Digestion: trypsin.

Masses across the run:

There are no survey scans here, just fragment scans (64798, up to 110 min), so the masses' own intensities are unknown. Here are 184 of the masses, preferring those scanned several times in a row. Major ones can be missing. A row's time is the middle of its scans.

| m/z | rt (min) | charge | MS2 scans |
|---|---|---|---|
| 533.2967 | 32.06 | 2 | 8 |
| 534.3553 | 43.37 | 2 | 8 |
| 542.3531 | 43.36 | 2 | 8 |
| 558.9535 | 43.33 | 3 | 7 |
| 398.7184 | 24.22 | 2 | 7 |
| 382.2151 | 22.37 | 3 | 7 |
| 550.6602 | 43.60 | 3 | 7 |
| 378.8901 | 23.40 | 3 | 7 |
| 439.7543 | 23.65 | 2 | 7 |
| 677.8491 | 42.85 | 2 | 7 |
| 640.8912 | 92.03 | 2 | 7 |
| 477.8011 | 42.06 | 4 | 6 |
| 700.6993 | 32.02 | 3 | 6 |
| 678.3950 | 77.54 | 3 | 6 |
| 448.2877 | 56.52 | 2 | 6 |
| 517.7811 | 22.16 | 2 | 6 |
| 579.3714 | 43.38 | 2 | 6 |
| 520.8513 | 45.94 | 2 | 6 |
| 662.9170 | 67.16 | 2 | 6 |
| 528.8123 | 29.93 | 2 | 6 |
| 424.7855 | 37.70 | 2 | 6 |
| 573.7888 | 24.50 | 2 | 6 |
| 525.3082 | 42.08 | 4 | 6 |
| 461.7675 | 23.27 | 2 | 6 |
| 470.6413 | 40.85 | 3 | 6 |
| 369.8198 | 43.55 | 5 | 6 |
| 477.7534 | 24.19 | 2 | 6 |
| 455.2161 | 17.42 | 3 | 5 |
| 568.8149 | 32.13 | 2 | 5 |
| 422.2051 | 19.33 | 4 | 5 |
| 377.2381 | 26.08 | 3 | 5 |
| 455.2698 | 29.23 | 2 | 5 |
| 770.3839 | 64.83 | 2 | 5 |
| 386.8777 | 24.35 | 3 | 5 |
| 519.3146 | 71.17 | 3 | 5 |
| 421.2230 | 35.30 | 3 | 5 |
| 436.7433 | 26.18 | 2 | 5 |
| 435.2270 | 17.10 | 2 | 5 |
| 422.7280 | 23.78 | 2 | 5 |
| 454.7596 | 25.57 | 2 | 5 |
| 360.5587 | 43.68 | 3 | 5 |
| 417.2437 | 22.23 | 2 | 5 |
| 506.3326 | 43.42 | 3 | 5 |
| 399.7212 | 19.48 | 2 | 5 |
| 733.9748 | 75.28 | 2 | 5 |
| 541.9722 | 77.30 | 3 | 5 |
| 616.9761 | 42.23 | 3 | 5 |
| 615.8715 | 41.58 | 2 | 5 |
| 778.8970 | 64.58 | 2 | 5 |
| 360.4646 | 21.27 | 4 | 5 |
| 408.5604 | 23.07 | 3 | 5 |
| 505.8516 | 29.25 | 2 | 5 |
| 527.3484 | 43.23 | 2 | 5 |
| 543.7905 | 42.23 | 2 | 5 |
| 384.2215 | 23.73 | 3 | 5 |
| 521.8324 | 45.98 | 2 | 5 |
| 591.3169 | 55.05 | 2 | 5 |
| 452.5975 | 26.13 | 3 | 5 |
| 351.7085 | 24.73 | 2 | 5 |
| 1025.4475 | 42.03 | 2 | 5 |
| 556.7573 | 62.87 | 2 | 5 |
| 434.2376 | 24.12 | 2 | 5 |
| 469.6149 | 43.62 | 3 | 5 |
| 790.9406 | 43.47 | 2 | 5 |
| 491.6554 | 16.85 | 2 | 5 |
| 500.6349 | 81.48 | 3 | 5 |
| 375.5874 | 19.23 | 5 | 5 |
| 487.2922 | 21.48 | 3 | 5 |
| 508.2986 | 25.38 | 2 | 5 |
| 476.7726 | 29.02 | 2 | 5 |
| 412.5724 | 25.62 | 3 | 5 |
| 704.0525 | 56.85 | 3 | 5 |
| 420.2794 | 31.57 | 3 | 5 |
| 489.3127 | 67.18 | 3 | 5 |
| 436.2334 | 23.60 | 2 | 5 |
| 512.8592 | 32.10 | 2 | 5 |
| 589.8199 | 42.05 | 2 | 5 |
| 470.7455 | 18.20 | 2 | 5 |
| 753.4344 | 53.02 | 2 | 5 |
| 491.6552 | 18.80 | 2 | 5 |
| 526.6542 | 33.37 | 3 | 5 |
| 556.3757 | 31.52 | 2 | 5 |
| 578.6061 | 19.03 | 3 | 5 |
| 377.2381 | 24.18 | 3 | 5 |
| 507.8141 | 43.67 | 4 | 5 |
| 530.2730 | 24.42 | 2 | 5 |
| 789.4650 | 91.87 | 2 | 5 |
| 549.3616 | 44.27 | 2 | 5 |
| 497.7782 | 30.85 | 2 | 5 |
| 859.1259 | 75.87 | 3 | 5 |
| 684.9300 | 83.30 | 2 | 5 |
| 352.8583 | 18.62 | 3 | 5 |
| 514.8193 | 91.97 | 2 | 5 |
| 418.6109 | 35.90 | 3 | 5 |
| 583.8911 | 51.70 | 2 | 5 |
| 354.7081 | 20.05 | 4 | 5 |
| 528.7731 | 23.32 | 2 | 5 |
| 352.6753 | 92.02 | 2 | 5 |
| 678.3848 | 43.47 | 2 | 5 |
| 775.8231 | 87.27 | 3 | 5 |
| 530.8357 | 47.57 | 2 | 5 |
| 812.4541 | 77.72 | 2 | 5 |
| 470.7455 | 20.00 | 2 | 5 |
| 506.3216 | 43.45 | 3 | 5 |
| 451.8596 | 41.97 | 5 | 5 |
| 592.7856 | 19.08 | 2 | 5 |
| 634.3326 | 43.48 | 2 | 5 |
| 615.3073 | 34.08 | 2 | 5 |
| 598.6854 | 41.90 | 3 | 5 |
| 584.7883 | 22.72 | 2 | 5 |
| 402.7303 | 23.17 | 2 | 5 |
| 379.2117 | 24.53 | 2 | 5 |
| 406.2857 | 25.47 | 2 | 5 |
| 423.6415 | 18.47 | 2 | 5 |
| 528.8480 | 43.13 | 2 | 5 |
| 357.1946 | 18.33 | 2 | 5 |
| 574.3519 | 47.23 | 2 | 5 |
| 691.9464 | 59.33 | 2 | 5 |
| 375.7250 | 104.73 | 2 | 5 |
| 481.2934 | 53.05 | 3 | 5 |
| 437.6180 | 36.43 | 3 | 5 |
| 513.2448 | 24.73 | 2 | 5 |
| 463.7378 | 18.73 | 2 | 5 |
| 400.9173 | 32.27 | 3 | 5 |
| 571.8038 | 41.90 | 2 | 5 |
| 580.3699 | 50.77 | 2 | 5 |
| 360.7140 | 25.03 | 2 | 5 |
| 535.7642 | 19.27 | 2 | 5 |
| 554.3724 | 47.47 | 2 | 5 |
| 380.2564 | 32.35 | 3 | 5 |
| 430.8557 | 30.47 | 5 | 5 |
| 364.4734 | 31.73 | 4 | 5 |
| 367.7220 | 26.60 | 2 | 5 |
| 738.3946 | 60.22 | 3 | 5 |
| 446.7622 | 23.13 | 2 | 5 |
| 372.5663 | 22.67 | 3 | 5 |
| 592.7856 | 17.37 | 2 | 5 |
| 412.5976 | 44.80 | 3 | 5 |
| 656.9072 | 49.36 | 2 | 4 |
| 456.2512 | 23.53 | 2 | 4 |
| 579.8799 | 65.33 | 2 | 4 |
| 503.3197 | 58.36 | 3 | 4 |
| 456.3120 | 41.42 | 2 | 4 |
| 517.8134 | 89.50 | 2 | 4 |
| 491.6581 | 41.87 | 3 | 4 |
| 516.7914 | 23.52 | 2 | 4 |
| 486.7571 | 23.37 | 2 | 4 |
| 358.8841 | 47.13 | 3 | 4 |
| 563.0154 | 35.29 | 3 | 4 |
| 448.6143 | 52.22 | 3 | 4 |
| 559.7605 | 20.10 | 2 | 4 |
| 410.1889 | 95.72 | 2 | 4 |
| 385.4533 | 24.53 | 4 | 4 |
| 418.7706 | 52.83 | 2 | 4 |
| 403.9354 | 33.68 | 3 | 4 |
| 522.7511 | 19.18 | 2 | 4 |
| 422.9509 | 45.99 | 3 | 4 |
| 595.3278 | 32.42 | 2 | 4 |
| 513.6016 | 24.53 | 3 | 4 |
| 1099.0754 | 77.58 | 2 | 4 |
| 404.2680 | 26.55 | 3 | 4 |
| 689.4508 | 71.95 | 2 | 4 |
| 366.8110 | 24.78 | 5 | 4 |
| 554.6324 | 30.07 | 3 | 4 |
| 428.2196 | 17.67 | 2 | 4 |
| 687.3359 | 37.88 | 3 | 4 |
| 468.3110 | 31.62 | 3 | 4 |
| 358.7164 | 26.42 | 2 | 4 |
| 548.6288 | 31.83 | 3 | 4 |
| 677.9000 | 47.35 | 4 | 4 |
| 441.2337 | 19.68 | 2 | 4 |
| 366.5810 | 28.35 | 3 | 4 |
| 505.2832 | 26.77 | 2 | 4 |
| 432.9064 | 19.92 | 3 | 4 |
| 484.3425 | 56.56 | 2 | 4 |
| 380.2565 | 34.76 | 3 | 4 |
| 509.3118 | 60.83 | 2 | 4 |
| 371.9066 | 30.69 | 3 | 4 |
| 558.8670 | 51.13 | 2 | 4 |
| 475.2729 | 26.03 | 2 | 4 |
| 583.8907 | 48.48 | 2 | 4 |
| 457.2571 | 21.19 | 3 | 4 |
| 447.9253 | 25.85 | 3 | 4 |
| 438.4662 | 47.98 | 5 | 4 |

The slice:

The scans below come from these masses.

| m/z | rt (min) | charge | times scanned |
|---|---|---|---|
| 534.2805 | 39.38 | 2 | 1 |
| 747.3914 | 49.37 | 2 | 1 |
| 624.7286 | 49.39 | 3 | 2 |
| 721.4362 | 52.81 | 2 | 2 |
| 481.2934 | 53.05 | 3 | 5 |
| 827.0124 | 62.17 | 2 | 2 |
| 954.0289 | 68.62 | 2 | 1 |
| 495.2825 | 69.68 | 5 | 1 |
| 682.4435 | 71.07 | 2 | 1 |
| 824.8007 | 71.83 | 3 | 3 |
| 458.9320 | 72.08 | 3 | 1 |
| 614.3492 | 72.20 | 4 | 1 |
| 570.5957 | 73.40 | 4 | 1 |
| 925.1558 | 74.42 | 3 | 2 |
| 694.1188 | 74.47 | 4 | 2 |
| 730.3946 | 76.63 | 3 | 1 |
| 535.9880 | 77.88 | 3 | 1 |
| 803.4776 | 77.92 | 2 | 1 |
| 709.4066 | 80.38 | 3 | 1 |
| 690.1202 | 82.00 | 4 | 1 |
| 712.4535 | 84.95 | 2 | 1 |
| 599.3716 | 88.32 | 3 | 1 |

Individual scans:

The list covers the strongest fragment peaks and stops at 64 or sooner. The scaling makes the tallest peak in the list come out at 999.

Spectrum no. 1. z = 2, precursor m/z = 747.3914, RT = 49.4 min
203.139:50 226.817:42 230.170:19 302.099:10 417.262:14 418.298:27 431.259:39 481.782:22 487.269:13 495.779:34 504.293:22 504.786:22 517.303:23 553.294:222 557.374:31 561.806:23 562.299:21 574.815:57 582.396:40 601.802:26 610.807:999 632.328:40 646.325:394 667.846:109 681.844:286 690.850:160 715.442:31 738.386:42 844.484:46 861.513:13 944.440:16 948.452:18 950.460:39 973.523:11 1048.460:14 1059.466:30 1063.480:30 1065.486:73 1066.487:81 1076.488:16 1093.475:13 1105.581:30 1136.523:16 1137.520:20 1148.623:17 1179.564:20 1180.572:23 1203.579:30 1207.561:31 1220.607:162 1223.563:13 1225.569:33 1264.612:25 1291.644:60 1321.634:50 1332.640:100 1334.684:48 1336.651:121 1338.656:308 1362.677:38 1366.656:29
Peak identities:
b8^2+	610.807
b9^2+	646.325
b10^2+	681.844
b7^2+	553.294
b8	1220.607
b9	1291.644
y2	203.139
a10	1334.684
b5-NH3	844.484
precursor-H2O^2+	738.386
b5^2+	431.259
b10	1362.677
b6^2+	495.779
b4-NH3	715.442
b2-NH3	557.374
b7	1105.581
y10-NH3	1059.466
b8-NH3	1203.579
b1	418.298
b8-H2O^2+	601.802
y10	1076.488
b5	861.513
b6-NH3^2+	487.269
b6-NH3	973.523
internal DDA	302.099
Candidate sequences:
- (+304.21)-IRTGEEDDAAI, 99%

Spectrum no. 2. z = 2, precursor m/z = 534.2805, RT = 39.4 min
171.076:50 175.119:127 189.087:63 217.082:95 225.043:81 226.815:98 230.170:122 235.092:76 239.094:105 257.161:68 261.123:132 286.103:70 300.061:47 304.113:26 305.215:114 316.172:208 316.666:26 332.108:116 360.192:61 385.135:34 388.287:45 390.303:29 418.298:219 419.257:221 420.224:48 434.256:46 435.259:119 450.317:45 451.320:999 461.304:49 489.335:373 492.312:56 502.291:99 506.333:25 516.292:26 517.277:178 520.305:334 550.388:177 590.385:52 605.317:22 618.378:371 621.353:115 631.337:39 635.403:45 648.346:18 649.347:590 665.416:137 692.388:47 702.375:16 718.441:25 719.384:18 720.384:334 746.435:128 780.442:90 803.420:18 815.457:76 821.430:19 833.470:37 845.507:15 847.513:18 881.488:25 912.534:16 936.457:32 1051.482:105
Peak identities:
b2	489.335
b3	618.378
b1	418.298
b4	746.435
cleaved tag	305.215
y2-H2O	217.082
y2	235.092
b5-H2O	815.457
a3	590.385
b5	833.470
a1	390.303
y3-H2O	304.113
a4	718.441
Candidate sequences:
- (+304.21)-LAEQSTD, 50%
Likely co-fragmented peptide: (+304.21)-NTEATDDVK(+304.21), charge 3, m/z 534.29; its peaks: y1 451.320, b2 520.305, y2 550.388, b3 649.347, y3 665.416, b4 720.384, y4 780.442, b5 821.430, y5 881.488, b6 936.457, b7 1051.482

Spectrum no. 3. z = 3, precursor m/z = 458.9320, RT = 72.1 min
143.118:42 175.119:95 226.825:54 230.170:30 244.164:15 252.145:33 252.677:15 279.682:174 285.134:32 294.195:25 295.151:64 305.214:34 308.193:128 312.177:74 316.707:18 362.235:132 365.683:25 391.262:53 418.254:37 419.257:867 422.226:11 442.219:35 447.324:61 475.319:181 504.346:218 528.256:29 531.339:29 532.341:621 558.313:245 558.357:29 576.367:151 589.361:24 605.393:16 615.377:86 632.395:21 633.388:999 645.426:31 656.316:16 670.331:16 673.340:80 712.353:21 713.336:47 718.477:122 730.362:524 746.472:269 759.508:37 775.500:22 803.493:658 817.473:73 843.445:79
Peak identities:
b1	419.257
b2	532.341
y6	730.362
y4	558.313
a2	504.346
y1	175.119
y5	673.340
y7	843.445
y2	312.177
b5	817.473
y2-NH3	295.151
a1	391.262
y6-NH3	713.336
y3-NH3	442.219
cleaved tag	305.214
internal FH	285.134
b3	645.426
y6^2+	365.683
y6-H2O	712.353
y5-NH3	656.316
y7^2+	422.226
Candidate sequences:
- (+304.21)-NILGDVFHR, 99%

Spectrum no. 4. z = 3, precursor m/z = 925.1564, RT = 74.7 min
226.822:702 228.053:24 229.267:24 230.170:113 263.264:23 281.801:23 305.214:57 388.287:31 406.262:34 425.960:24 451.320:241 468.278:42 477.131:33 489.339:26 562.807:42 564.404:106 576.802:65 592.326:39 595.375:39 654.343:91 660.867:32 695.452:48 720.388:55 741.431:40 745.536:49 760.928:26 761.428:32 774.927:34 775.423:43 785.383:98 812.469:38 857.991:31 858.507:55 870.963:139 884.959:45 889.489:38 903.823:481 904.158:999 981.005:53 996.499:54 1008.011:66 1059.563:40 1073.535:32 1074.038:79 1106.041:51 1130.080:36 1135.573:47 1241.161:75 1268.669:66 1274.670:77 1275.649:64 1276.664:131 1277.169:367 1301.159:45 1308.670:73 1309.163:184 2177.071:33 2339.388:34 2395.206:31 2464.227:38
Peak identities:
precursor-CH4SO^3+ isotope	904.158
precursor-CH4SO^3+	903.823
y1	451.320
y2	564.404
y8-NH3^2+	654.343
b7^2+	576.802
cleaved tag	305.214
b4	720.388
y4	858.507
b6	996.499
y3	695.452
b7-NH3	1135.573
b13^2+	884.959
b11^2+ isotope	775.423
b3	592.326
y12^2+	889.489
b1	406.262
b11^2+	774.927
Candidate sequences:
- (+304.21)-TGEQFERPVTVGYM(+15.99)YMLK(+304.21), 99%

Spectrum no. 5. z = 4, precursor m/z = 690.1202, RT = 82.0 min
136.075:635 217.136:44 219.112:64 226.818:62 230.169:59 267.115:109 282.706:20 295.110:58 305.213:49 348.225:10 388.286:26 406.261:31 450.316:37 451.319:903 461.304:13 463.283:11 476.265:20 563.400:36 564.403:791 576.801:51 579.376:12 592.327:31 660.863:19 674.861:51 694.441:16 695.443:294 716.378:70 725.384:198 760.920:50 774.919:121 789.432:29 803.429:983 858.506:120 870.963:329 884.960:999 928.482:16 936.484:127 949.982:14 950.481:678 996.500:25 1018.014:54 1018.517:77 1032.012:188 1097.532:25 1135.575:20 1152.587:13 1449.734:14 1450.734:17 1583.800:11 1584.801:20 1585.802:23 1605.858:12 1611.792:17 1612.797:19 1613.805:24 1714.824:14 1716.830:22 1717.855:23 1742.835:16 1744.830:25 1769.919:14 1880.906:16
Relative to scan 4, this peptide measures about 16.00 Da lighter. Shared peaks include scan 4's b6, b7^2+, b11^2+, b13^2+, y1, y2, y3 and y4.
Peak identities:
b13^2+	884.960
b12^2+	803.429
y1	451.319
y2	564.403
b14^2+	950.481
Imm-Y	136.075
y3	695.443
b10^2+	725.384
b15^2+	1032.012
b11^2+	774.919
y4	858.506
internal YM-CO	267.115
b10-H2O^2+	716.378
internal YM	295.110
b7^2+	576.801
b9^2+	674.861
cleaved tag	305.213
b3	592.327
b1	406.261
b6	996.500
b16^2+	1097.532
b7-NH3	1135.575
y2^2+	282.706
b7	1152.587
b12	1605.858
b2	463.283
y3^2+	348.225
Candidate sequences:
- (+304.21)-TGEQFERPVTVGYMYMLK(+304.21), 99%

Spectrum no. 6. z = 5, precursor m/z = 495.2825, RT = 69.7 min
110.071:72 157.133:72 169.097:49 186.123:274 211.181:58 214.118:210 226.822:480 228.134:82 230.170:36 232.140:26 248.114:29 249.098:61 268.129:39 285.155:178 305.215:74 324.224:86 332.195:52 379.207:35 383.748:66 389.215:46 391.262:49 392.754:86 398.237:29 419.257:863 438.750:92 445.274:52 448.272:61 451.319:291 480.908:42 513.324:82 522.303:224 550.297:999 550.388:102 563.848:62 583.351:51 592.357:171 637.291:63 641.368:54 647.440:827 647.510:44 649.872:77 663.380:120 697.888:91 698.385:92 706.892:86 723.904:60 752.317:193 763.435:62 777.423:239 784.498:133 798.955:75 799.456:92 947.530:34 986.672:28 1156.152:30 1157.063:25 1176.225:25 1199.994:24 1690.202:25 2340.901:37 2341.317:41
Peak identities:
b2	550.297
b1	419.257
y3	647.440
y1	451.319
internal NV-CO	186.123
b4	777.423
a2	522.303
internal NV	214.118
internal NVA	285.155
y8^2+	592.357
y4	784.498
b3	663.380
y2	550.388
y12^2+ isotope	799.456
y10-NH3^2+	698.385
y10-H2O^2+	697.888
y4^2+	392.754
y3^2+	324.224
y10^2+	706.892
y6^2+	513.324
internal IN	228.134
y9^2+	649.872
y12^2+	798.955
cleaved tag	305.215
Imm-H	110.071
y7^2+	563.848
y11^2+	763.435
y5-NH3^2+	448.272
y8-H2O^2+	583.351
a1	391.262
internal LQH	379.207
b6	947.530
internal INVA	398.237
Candidate sequences:
- (+304.21)-NMINVALNN(+0.98)GTLQHPVK(+304.21), 98%

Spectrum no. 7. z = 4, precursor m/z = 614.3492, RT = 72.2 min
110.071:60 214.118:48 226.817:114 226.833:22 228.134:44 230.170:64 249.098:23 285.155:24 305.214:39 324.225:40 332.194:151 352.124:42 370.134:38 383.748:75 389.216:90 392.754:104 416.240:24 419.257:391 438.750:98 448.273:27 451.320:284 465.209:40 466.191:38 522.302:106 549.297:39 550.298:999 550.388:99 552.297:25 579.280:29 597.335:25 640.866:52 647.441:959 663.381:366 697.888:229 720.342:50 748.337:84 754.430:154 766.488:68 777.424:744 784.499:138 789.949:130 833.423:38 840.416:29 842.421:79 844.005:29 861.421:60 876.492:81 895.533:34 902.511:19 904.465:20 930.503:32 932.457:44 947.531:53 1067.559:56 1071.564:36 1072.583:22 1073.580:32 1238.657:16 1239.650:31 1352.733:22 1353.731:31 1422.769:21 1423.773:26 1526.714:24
Against scan 6, the neutral mass is about 18.01 Da lighter. Recurring here: scan 6's b4, b6, y1, y2, y3, y3^2+, y4 and y4^2+. Shifted by that mass, divided by the ion's charge: scan 6's y9^2+ to 640.866, y10^2+ to 697.888, y11^2+ to 754.430, y12^2+ to 789.949.
Peak identities:
b2	550.298
y3	647.441
b4	777.424
b1	419.257
b3	663.381
y1	451.320
y10^2+	697.888
y11^2+	754.430
y4	784.499
y12^2+	789.949
a2	522.302
y4^2+	392.754
y2	550.388
b5	876.492
y4-H2O	766.488
Imm-H	110.071
b6	947.531
y9^2+	640.866
internal NV	214.118
internal IN	228.134
y3^2+	324.225
cleaved tag	305.214
y5	895.533
b6-NH3	930.503
y5^2+	448.273
internal NVA	285.155
internal Q(-17.03)H	249.098
Candidate sequences:
- (+304.21)-NMINVALNNGTLQ(-17.03)HPVK(+304.21), 50%
- (+304.21)-NMINVALNN(-17.03)GTLQHPVK(+304.21), 20%

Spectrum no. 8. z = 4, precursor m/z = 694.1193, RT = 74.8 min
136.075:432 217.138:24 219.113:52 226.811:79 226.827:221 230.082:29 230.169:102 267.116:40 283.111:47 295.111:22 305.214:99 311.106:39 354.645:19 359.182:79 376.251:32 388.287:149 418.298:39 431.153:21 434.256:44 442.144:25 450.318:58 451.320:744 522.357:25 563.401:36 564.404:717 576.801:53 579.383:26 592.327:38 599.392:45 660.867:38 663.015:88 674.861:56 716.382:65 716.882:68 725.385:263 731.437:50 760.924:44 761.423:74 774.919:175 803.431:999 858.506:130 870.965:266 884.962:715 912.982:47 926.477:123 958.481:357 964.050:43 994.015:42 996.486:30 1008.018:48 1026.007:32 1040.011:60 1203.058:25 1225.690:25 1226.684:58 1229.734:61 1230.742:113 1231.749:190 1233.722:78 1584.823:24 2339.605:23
The same neutral mass as scan 4, at another charge and at about the same time. Shared peaks include that scan's b3, b6, b7^2+, b11^2+, b13^2+, y1, y2 and y4.
Peak identities:
b12^2+	803.431
y1	451.320
y2	564.404
b13^2+	884.962
Imm-Y	136.075
b14^2+	958.481
b10^2+	725.385
b11^2+	774.919
y4	858.506
cleaved tag	305.214
b10-H2O^2+ isotope	716.882
b10-H2O^2+	716.382
b15^2+	1040.011
b9^2+	674.861
b7^2+	576.801
internal YM(+15.99)-CO	283.111
internal YM-CO	267.116
internal YM(+15.99)	311.106
b3	592.327
b6	996.486
internal M(+15.99)YM	442.144
internal YM	295.111
Candidate sequences:
- (+304.21)-TGEQFERPVTVGYM(+15.99)YMLK(+304.21), 99%

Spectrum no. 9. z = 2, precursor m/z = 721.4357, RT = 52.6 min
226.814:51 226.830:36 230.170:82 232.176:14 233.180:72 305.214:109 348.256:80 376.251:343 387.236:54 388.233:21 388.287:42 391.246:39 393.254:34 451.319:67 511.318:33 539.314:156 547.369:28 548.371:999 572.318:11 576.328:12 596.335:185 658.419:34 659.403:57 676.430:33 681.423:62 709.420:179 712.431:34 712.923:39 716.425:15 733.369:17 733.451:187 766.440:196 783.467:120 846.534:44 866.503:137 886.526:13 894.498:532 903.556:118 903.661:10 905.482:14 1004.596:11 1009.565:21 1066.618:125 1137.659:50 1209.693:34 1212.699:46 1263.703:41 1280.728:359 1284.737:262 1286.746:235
Peak identities:
y2	548.371
b6	894.498
b1	376.251
b5	766.440
y4	733.451
b3	596.335
b4	709.420
b2	539.314
a6	866.503
y7	1066.618
y6	903.556
cleaved tag	305.214
a1	348.256
y1	451.319
a4	681.423
y3-NH3	659.403
y5	846.534
precursor-NH3^2+	712.923
y3-H2O	658.419
precursor-H2O^2+	712.431
a2	511.318
y3	676.430
y4-NH3	716.425
y6-NH3	886.526
Candidate sequences:
- (+304.21)-AYGLGQPK(+304.21), 99%

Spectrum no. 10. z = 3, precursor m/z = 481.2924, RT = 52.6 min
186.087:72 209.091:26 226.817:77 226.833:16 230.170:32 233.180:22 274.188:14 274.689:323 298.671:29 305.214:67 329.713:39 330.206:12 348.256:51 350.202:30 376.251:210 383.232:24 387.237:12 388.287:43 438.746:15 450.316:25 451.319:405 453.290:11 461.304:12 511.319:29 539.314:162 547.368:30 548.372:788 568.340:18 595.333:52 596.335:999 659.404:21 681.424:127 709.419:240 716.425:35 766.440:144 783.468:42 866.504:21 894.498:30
Same neutral mass as scan 9, at another charge and at about the same time. Shared peaks include scan 9's b1, b2, b3, b4, b5, b6, y1 and y2.
Peak identities:
b3	596.335
y2	548.372
y1	451.319
y2^2+	274.689
b4	709.419
b1	376.251
b2	539.314
b5	766.440
a4	681.424
internal GQ	186.087
cleaved tag	305.214
a1	348.256
y4-NH3	716.425
b6	894.498
a2	511.319
y3-NH3	659.404
a6	866.504
a3	568.340
y3-NH3^2+	330.206
Candidate sequences:
- (+304.21)-AYGLGQPK(+304.21), 99%

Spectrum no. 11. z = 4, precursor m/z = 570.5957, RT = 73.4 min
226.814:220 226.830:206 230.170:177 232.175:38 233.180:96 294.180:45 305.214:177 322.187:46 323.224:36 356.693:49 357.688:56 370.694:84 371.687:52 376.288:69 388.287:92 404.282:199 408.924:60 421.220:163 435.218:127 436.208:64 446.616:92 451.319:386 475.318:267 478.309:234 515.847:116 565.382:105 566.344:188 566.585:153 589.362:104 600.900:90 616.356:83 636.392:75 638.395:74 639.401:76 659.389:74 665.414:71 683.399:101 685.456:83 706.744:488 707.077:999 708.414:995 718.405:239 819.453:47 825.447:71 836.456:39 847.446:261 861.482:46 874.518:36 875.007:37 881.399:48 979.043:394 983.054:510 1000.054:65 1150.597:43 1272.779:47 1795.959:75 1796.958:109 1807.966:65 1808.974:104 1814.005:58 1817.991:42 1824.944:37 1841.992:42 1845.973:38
Peak identities: -
Candidate sequences: unassigned

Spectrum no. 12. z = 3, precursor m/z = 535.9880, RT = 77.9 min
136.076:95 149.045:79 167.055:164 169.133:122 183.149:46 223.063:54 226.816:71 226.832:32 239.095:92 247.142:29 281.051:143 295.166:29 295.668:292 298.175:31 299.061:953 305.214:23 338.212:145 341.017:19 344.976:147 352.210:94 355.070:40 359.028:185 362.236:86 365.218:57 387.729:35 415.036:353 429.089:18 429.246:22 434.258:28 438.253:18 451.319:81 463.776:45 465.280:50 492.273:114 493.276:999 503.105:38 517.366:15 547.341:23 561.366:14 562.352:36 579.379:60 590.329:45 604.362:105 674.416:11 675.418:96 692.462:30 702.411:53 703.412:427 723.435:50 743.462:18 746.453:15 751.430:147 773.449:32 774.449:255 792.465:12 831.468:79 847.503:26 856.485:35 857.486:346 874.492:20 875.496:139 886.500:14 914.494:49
Peak identities:
b4	751.430
b3	604.362
Imm-Y	136.076
y1	451.319
y2	579.379
a4	723.435
b5	914.494
y2-NH3	562.352
y3	692.462
b1	434.258
b2	547.341
cleaved tag	305.214
a5	886.500
y2-H2O	561.366
Candidate sequences:
- (+304.21)-ELGFYLQK(+304.21), 90%

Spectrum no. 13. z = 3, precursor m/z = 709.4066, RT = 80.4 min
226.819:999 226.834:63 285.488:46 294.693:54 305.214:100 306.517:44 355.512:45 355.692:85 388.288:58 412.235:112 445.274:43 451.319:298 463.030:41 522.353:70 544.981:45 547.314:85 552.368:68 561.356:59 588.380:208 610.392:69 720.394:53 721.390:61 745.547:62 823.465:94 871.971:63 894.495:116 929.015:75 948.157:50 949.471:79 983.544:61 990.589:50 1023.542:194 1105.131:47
Peak identities:
y1	451.319
y2	588.380
b6	1023.542
b5	894.495
cleaved tag	305.214
b4	823.465
b2	547.314
y2^2+	294.693
y6	990.589
y5^2+	445.274
Candidate sequences:
- (+304.21)-QNYLAEITSTIHK(+304.21), 99%

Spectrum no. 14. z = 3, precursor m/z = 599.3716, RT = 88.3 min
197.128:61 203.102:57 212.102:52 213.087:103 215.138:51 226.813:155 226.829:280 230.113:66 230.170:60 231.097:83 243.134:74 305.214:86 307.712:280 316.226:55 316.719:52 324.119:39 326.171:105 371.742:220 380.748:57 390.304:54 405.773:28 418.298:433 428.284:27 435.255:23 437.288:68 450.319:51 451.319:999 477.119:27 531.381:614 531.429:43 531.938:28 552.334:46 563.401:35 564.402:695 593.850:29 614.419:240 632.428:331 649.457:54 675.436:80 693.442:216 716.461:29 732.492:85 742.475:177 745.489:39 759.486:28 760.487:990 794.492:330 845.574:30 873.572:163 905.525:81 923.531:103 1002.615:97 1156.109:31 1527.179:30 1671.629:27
Peak identities:
y1	451.319
b4	760.487
y2	564.402
b2	531.381
b1	418.298
b3	632.428
y4	794.492
b3-H2O	614.419
y3	693.442
b4-H2O	742.475
b5	873.572
internal ET-H2O	213.087
y5	923.531
b6	1002.615
cleaved tag	305.214
a4	732.492
internal ET	231.097
y5-H2O	905.525
y3-H2O	675.436
internal LE	243.134
internal TQ	230.113
internal LT-H2O	197.128
internal ET-CO	203.102
a1	390.304
internal TQ-H2O	212.102
internal LT	215.138
a5	845.574
Candidate sequences:
- (+304.21)-LLTQLETELK(+304.21), 99%

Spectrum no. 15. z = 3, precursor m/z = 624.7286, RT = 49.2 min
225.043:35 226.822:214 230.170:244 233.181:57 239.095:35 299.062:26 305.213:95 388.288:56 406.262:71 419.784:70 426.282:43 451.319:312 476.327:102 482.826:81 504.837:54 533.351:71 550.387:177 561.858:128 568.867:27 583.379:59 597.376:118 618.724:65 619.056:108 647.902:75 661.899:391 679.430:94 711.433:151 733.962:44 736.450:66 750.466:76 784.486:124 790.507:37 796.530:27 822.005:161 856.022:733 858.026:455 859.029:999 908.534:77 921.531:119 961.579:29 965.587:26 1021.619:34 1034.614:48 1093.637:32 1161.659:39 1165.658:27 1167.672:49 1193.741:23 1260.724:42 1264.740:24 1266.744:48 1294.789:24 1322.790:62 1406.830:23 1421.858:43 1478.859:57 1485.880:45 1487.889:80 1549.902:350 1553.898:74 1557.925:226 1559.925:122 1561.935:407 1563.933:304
Peak identities:
b7^2+	661.899
y1	451.319
y2	550.387
b8^2+	711.433
b5^2+	561.858
y6	921.531
b6^2+	597.376
precursor-NH3^3+	619.056
b3^2+	476.327
cleaved tag	305.213
y3	679.430
y4	750.466
b1	406.262
b2^2+	419.784
precursor-H2O^3+	618.724
b7	1322.790
b4^2+	504.837
y7	1034.614
y8^2+	733.962
b8	1421.858
a7	1294.789
b6	1193.741
Candidate sequences:
- (+304.21)-TK(+304.21)LGNAEVK(+304.21), 99%

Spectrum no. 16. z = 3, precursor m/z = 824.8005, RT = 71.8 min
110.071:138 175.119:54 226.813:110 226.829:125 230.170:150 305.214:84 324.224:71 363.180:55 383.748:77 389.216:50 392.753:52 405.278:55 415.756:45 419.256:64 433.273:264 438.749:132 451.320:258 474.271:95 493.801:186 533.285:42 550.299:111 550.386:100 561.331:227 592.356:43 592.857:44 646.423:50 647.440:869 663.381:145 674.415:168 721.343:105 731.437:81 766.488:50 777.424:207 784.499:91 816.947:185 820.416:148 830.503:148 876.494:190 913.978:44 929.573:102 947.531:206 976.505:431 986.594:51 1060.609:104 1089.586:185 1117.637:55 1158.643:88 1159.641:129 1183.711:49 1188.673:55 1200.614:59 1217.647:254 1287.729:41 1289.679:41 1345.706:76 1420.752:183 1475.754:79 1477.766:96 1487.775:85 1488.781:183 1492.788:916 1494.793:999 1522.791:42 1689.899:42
Same neutral mass as scan 6, at another charge, but 2 min later. Shared peaks include that scan's b6, y1, y2, y3, y3^2+, y4, y4^2+ and y8^2+.
Peak identities:
y3	647.440
y1	451.320
b4	777.424
b6	947.531
b5	876.494
b3	663.381
Imm-H	110.071
b2	550.299
b7	1060.609
y2	550.386
y4	784.499
cleaved tag	305.214
y3^2+	324.224
b1	419.256
y4^2+	392.753
y4-H2O	766.488
y8	1183.711
y8^2+ isotope	592.857
y8^2+	592.356
b9	1289.679
Candidate sequences:
- (+304.21)-NMINVALNN(+0.98)GTLQHPVK(+304.21), 95%
- (+304.21)-NMINVALN(+0.98)NGTLQHPVK(+304.21), 5%

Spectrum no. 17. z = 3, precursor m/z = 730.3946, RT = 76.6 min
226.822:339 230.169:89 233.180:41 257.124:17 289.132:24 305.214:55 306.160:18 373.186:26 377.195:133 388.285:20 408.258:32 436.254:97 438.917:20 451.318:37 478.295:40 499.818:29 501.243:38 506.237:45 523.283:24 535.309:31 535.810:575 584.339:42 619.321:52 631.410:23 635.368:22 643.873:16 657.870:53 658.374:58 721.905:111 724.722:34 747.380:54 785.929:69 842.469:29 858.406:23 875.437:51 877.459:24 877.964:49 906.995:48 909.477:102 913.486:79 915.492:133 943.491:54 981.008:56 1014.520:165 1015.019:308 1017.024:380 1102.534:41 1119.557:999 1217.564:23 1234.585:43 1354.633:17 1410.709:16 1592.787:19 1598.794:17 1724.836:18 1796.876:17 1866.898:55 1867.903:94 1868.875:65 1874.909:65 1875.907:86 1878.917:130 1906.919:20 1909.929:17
Peak identities:
y9	1119.557
b4^2+	535.810
y3	377.195
b7^2+	721.905
b1	436.254
b8^2+	785.929
b6^2+ isotope	658.374
cleaved tag	305.214
y6	747.380
b6^2+	657.870
y5	619.321
y7	875.437
y12^2+ isotope	877.964
b10^2+	906.995
y4	506.237
y10	1234.585
b5^2+	584.339
y9-NH3	1102.534
b3^2+	478.295
internal PFQQ	501.243
precursor-NH3^3+	724.722
a1	408.258
b9^2+	842.469
internal PFQ	373.186
b2	523.283
y12^2+	877.459
y2-NH3	289.132
y10-NH3	1217.564
y7-NH3	858.406
internal SK(+304.21)D	635.368
y2	306.160
internal QQ	257.124
Candidate sequences:
- (+304.21)-MSK(+304.21)DPFQQLEAMR, 99%

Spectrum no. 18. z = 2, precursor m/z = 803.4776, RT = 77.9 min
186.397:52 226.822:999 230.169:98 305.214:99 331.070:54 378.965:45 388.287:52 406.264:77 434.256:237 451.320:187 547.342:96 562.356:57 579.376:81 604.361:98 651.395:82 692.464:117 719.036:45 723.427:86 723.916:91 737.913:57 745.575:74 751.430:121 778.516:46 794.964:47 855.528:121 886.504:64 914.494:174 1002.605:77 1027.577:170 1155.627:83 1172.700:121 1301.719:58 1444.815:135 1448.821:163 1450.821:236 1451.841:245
The same neutral mass as scan 12, at another charge and at about the same time. The peaks in common include that scan's b1, b2, b3, b4, b5, y1, y2 and y3.
Peak identities:
b1	434.256
y1	451.320
b5	914.494
b6	1027.577
y4	855.528
b4	751.430
y7	1172.700
y3	692.464
cleaved tag	305.214
b3	604.361
b2	547.342
b7	1155.627
y2	579.376
a1	406.264
y5	1002.605
a5	886.504
y2-NH3	562.356
precursor-NH3^2+	794.964
Candidate sequences:
- (+304.21)-ELGFYLQK(+304.21), 99%

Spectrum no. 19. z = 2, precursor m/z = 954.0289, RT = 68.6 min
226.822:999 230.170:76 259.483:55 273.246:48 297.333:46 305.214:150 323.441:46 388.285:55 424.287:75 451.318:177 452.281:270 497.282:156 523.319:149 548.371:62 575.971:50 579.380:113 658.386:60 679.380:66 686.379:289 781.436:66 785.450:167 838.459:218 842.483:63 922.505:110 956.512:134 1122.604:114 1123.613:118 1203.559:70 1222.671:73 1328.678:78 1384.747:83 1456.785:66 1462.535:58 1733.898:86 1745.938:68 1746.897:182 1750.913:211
Peak identities:
b3	686.379
b1	452.281
y5	838.459
y1	451.318
b4	785.450
cleaved tag	305.214
b2	523.319
b6	956.512
y8 isotope	1123.613
y8	1122.604
y2	579.380
y10	1384.747
b10	1328.678
a1	424.287
y4	781.436
a3	658.386
Candidate sequences:
- (+304.21)-FAYVGNIGSDQK(+304.21), 99%

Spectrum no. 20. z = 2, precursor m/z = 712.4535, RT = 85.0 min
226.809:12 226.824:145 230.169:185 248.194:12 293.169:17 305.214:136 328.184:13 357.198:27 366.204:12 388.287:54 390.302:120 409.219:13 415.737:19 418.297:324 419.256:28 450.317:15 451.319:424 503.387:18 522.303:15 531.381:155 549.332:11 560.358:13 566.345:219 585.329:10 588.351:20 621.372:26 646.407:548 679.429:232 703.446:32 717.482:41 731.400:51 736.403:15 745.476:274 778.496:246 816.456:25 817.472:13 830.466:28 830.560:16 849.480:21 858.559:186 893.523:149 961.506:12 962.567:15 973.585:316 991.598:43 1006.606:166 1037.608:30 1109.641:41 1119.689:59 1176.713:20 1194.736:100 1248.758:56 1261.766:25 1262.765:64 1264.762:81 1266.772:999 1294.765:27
Peak identities:
b3	646.407
y1	451.319
b1	418.297
b6	973.585
b4	745.476
y4	778.496
y3	679.429
y2	566.345
b5	858.559
y6	1006.606
b2	531.381
y5	893.523
cleaved tag	305.214
a1	390.302
a4	717.482
precursor-H2O^2+	703.446
a2	503.387
a5	830.560
internal LDV	328.184
Candidate sequences:
- (+304.21)-LLDVLDK(+304.21), 99%

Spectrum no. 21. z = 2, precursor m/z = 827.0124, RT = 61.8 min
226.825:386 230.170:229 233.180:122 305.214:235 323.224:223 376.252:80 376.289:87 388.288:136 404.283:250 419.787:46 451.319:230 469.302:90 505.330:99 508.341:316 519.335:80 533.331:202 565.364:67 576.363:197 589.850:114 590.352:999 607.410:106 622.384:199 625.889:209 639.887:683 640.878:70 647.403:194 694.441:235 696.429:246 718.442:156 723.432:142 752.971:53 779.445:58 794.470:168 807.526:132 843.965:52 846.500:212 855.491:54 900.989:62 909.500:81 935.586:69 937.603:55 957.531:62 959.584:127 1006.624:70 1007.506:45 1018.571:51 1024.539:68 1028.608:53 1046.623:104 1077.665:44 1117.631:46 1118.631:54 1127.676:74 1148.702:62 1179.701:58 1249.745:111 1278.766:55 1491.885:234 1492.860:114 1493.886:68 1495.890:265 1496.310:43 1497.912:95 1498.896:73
Peak identities:
y2	508.341
b1	404.283
y4	694.441
cleaved tag	305.214
y1	451.319
b6	846.500
b3	576.363
b4	647.403
b5	718.442
y5	807.526
b7	959.584
y10	1249.745
y3	607.410
b8	1046.623
b2	505.330
a1	376.289
b9-H2O	1127.676
y7	1006.624
y6	935.586
y9	1148.702
b8-H2O	1028.608
y8	1077.665
Candidate sequences:
- (+304.21)-VTAAAQLSVGK(+304.21), 99%

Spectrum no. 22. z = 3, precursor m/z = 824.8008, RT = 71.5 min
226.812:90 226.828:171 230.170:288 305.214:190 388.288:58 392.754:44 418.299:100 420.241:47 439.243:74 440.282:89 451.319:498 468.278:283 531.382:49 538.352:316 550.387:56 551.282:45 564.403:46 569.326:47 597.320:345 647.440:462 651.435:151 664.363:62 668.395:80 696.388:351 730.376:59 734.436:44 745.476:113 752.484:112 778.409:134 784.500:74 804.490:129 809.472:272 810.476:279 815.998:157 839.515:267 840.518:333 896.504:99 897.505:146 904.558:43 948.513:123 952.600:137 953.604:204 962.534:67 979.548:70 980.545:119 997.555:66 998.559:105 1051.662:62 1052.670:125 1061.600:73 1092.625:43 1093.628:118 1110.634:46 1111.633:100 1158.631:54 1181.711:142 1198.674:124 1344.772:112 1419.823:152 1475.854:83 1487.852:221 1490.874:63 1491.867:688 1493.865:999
Same precursor as scan 16 and at about the same time. A modification may sit on another residue here, which would move the fragments between the two sites. Shared peaks include scan 16's y1, y2, y3, y4 and y4^2+.
Peak identities:
y1	451.319
y3	647.440
cleaved tag	305.214
b4	778.409
b6	948.513
y14-NH3^2+	896.504
y4	784.500
b7	1061.600
b3	664.363
y2	550.387
b1	420.241
b2	551.282
y4^2+	392.754
Candidate sequences:
- (+304.21)-N(+0.98)MINVALNNGTLQHPVK(+304.21), 99%

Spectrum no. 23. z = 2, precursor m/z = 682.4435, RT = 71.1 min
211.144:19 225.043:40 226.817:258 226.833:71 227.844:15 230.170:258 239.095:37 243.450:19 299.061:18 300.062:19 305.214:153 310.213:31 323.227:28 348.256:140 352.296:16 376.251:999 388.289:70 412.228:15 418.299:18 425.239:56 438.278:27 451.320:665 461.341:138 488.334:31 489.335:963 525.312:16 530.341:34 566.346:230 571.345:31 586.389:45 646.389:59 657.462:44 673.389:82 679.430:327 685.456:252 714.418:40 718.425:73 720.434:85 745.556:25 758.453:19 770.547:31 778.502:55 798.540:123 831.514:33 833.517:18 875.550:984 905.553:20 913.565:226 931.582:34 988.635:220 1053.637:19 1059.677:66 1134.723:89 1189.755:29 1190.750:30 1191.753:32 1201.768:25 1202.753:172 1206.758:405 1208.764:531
Peak identities:
b1	376.251
y5	875.550
b2	489.335
y1	451.320
y3	679.430
b4	685.456
y2	566.346
b6	913.565
y6	988.635
cleaved tag	305.214
a1	348.256
a2	461.341
b5	798.540
internal PVLD	425.239
y4	778.502
b3	586.389
a4	657.462
internal LPV	310.213
a5	770.547
y5^2+	438.278
internal LP	211.144
Candidate sequences:
- (+304.21)-ALPVLDK(+304.21), 99%

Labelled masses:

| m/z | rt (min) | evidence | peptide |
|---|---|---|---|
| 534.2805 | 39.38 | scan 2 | (+304.21)-LAEQSTD (uncertain) |
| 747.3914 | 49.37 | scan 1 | (+304.21)-IRTGEEDDAAI |
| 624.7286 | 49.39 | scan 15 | (+304.21)-TK(+304.21)LGNAEVK(+304.21) |
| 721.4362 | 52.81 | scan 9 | (+304.21)-AYGLGQPK(+304.21) |
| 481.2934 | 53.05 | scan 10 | (+304.21)-AYGLGQPK(+304.21) |
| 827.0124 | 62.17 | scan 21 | (+304.21)-VTAAAQLSVGK(+304.21) |
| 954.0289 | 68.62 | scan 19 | (+304.21)-FAYVGNIGSDQK(+304.21) |
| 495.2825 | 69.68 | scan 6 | (+304.21)-NMINVALNN(+0.98)GTLQHPVK(+304.21) |
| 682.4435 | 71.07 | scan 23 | (+304.21)-ALPVLDK(+304.21) |
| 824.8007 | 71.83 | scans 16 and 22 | (+304.21)-N(+0.98)MINVALNNGTLQHPVK(+304.21) |
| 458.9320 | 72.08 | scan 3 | (+304.21)-NILGDVFHR |
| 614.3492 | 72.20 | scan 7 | (+304.21)-NMINVALNNGTLQ(-17.03)HPVK(+304.21) (uncertain) |
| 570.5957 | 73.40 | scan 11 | unlabelled |
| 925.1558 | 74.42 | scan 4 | (+304.21)-TGEQFERPVTVGYM(+15.99)YMLK(+304.21) |
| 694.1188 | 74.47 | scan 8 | (+304.21)-TGEQFERPVTVGYM(+15.99)YMLK(+304.21) |
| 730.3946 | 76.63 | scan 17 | (+304.21)-MSK(+304.21)DPFQQLEAMR |
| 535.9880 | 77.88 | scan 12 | (+304.21)-ELGFYLQK(+304.21) |
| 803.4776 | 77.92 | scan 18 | (+304.21)-ELGFYLQK(+304.21) |
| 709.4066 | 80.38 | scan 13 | (+304.21)-QNYLAEITSTIHK(+304.21) |
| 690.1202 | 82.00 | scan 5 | (+304.21)-TGEQFERPVTVGYMYMLK(+304.21) |
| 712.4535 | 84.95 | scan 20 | (+304.21)-LLDVLDK(+304.21) |
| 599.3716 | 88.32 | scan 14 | (+304.21)-LLTQLETELK(+304.21) |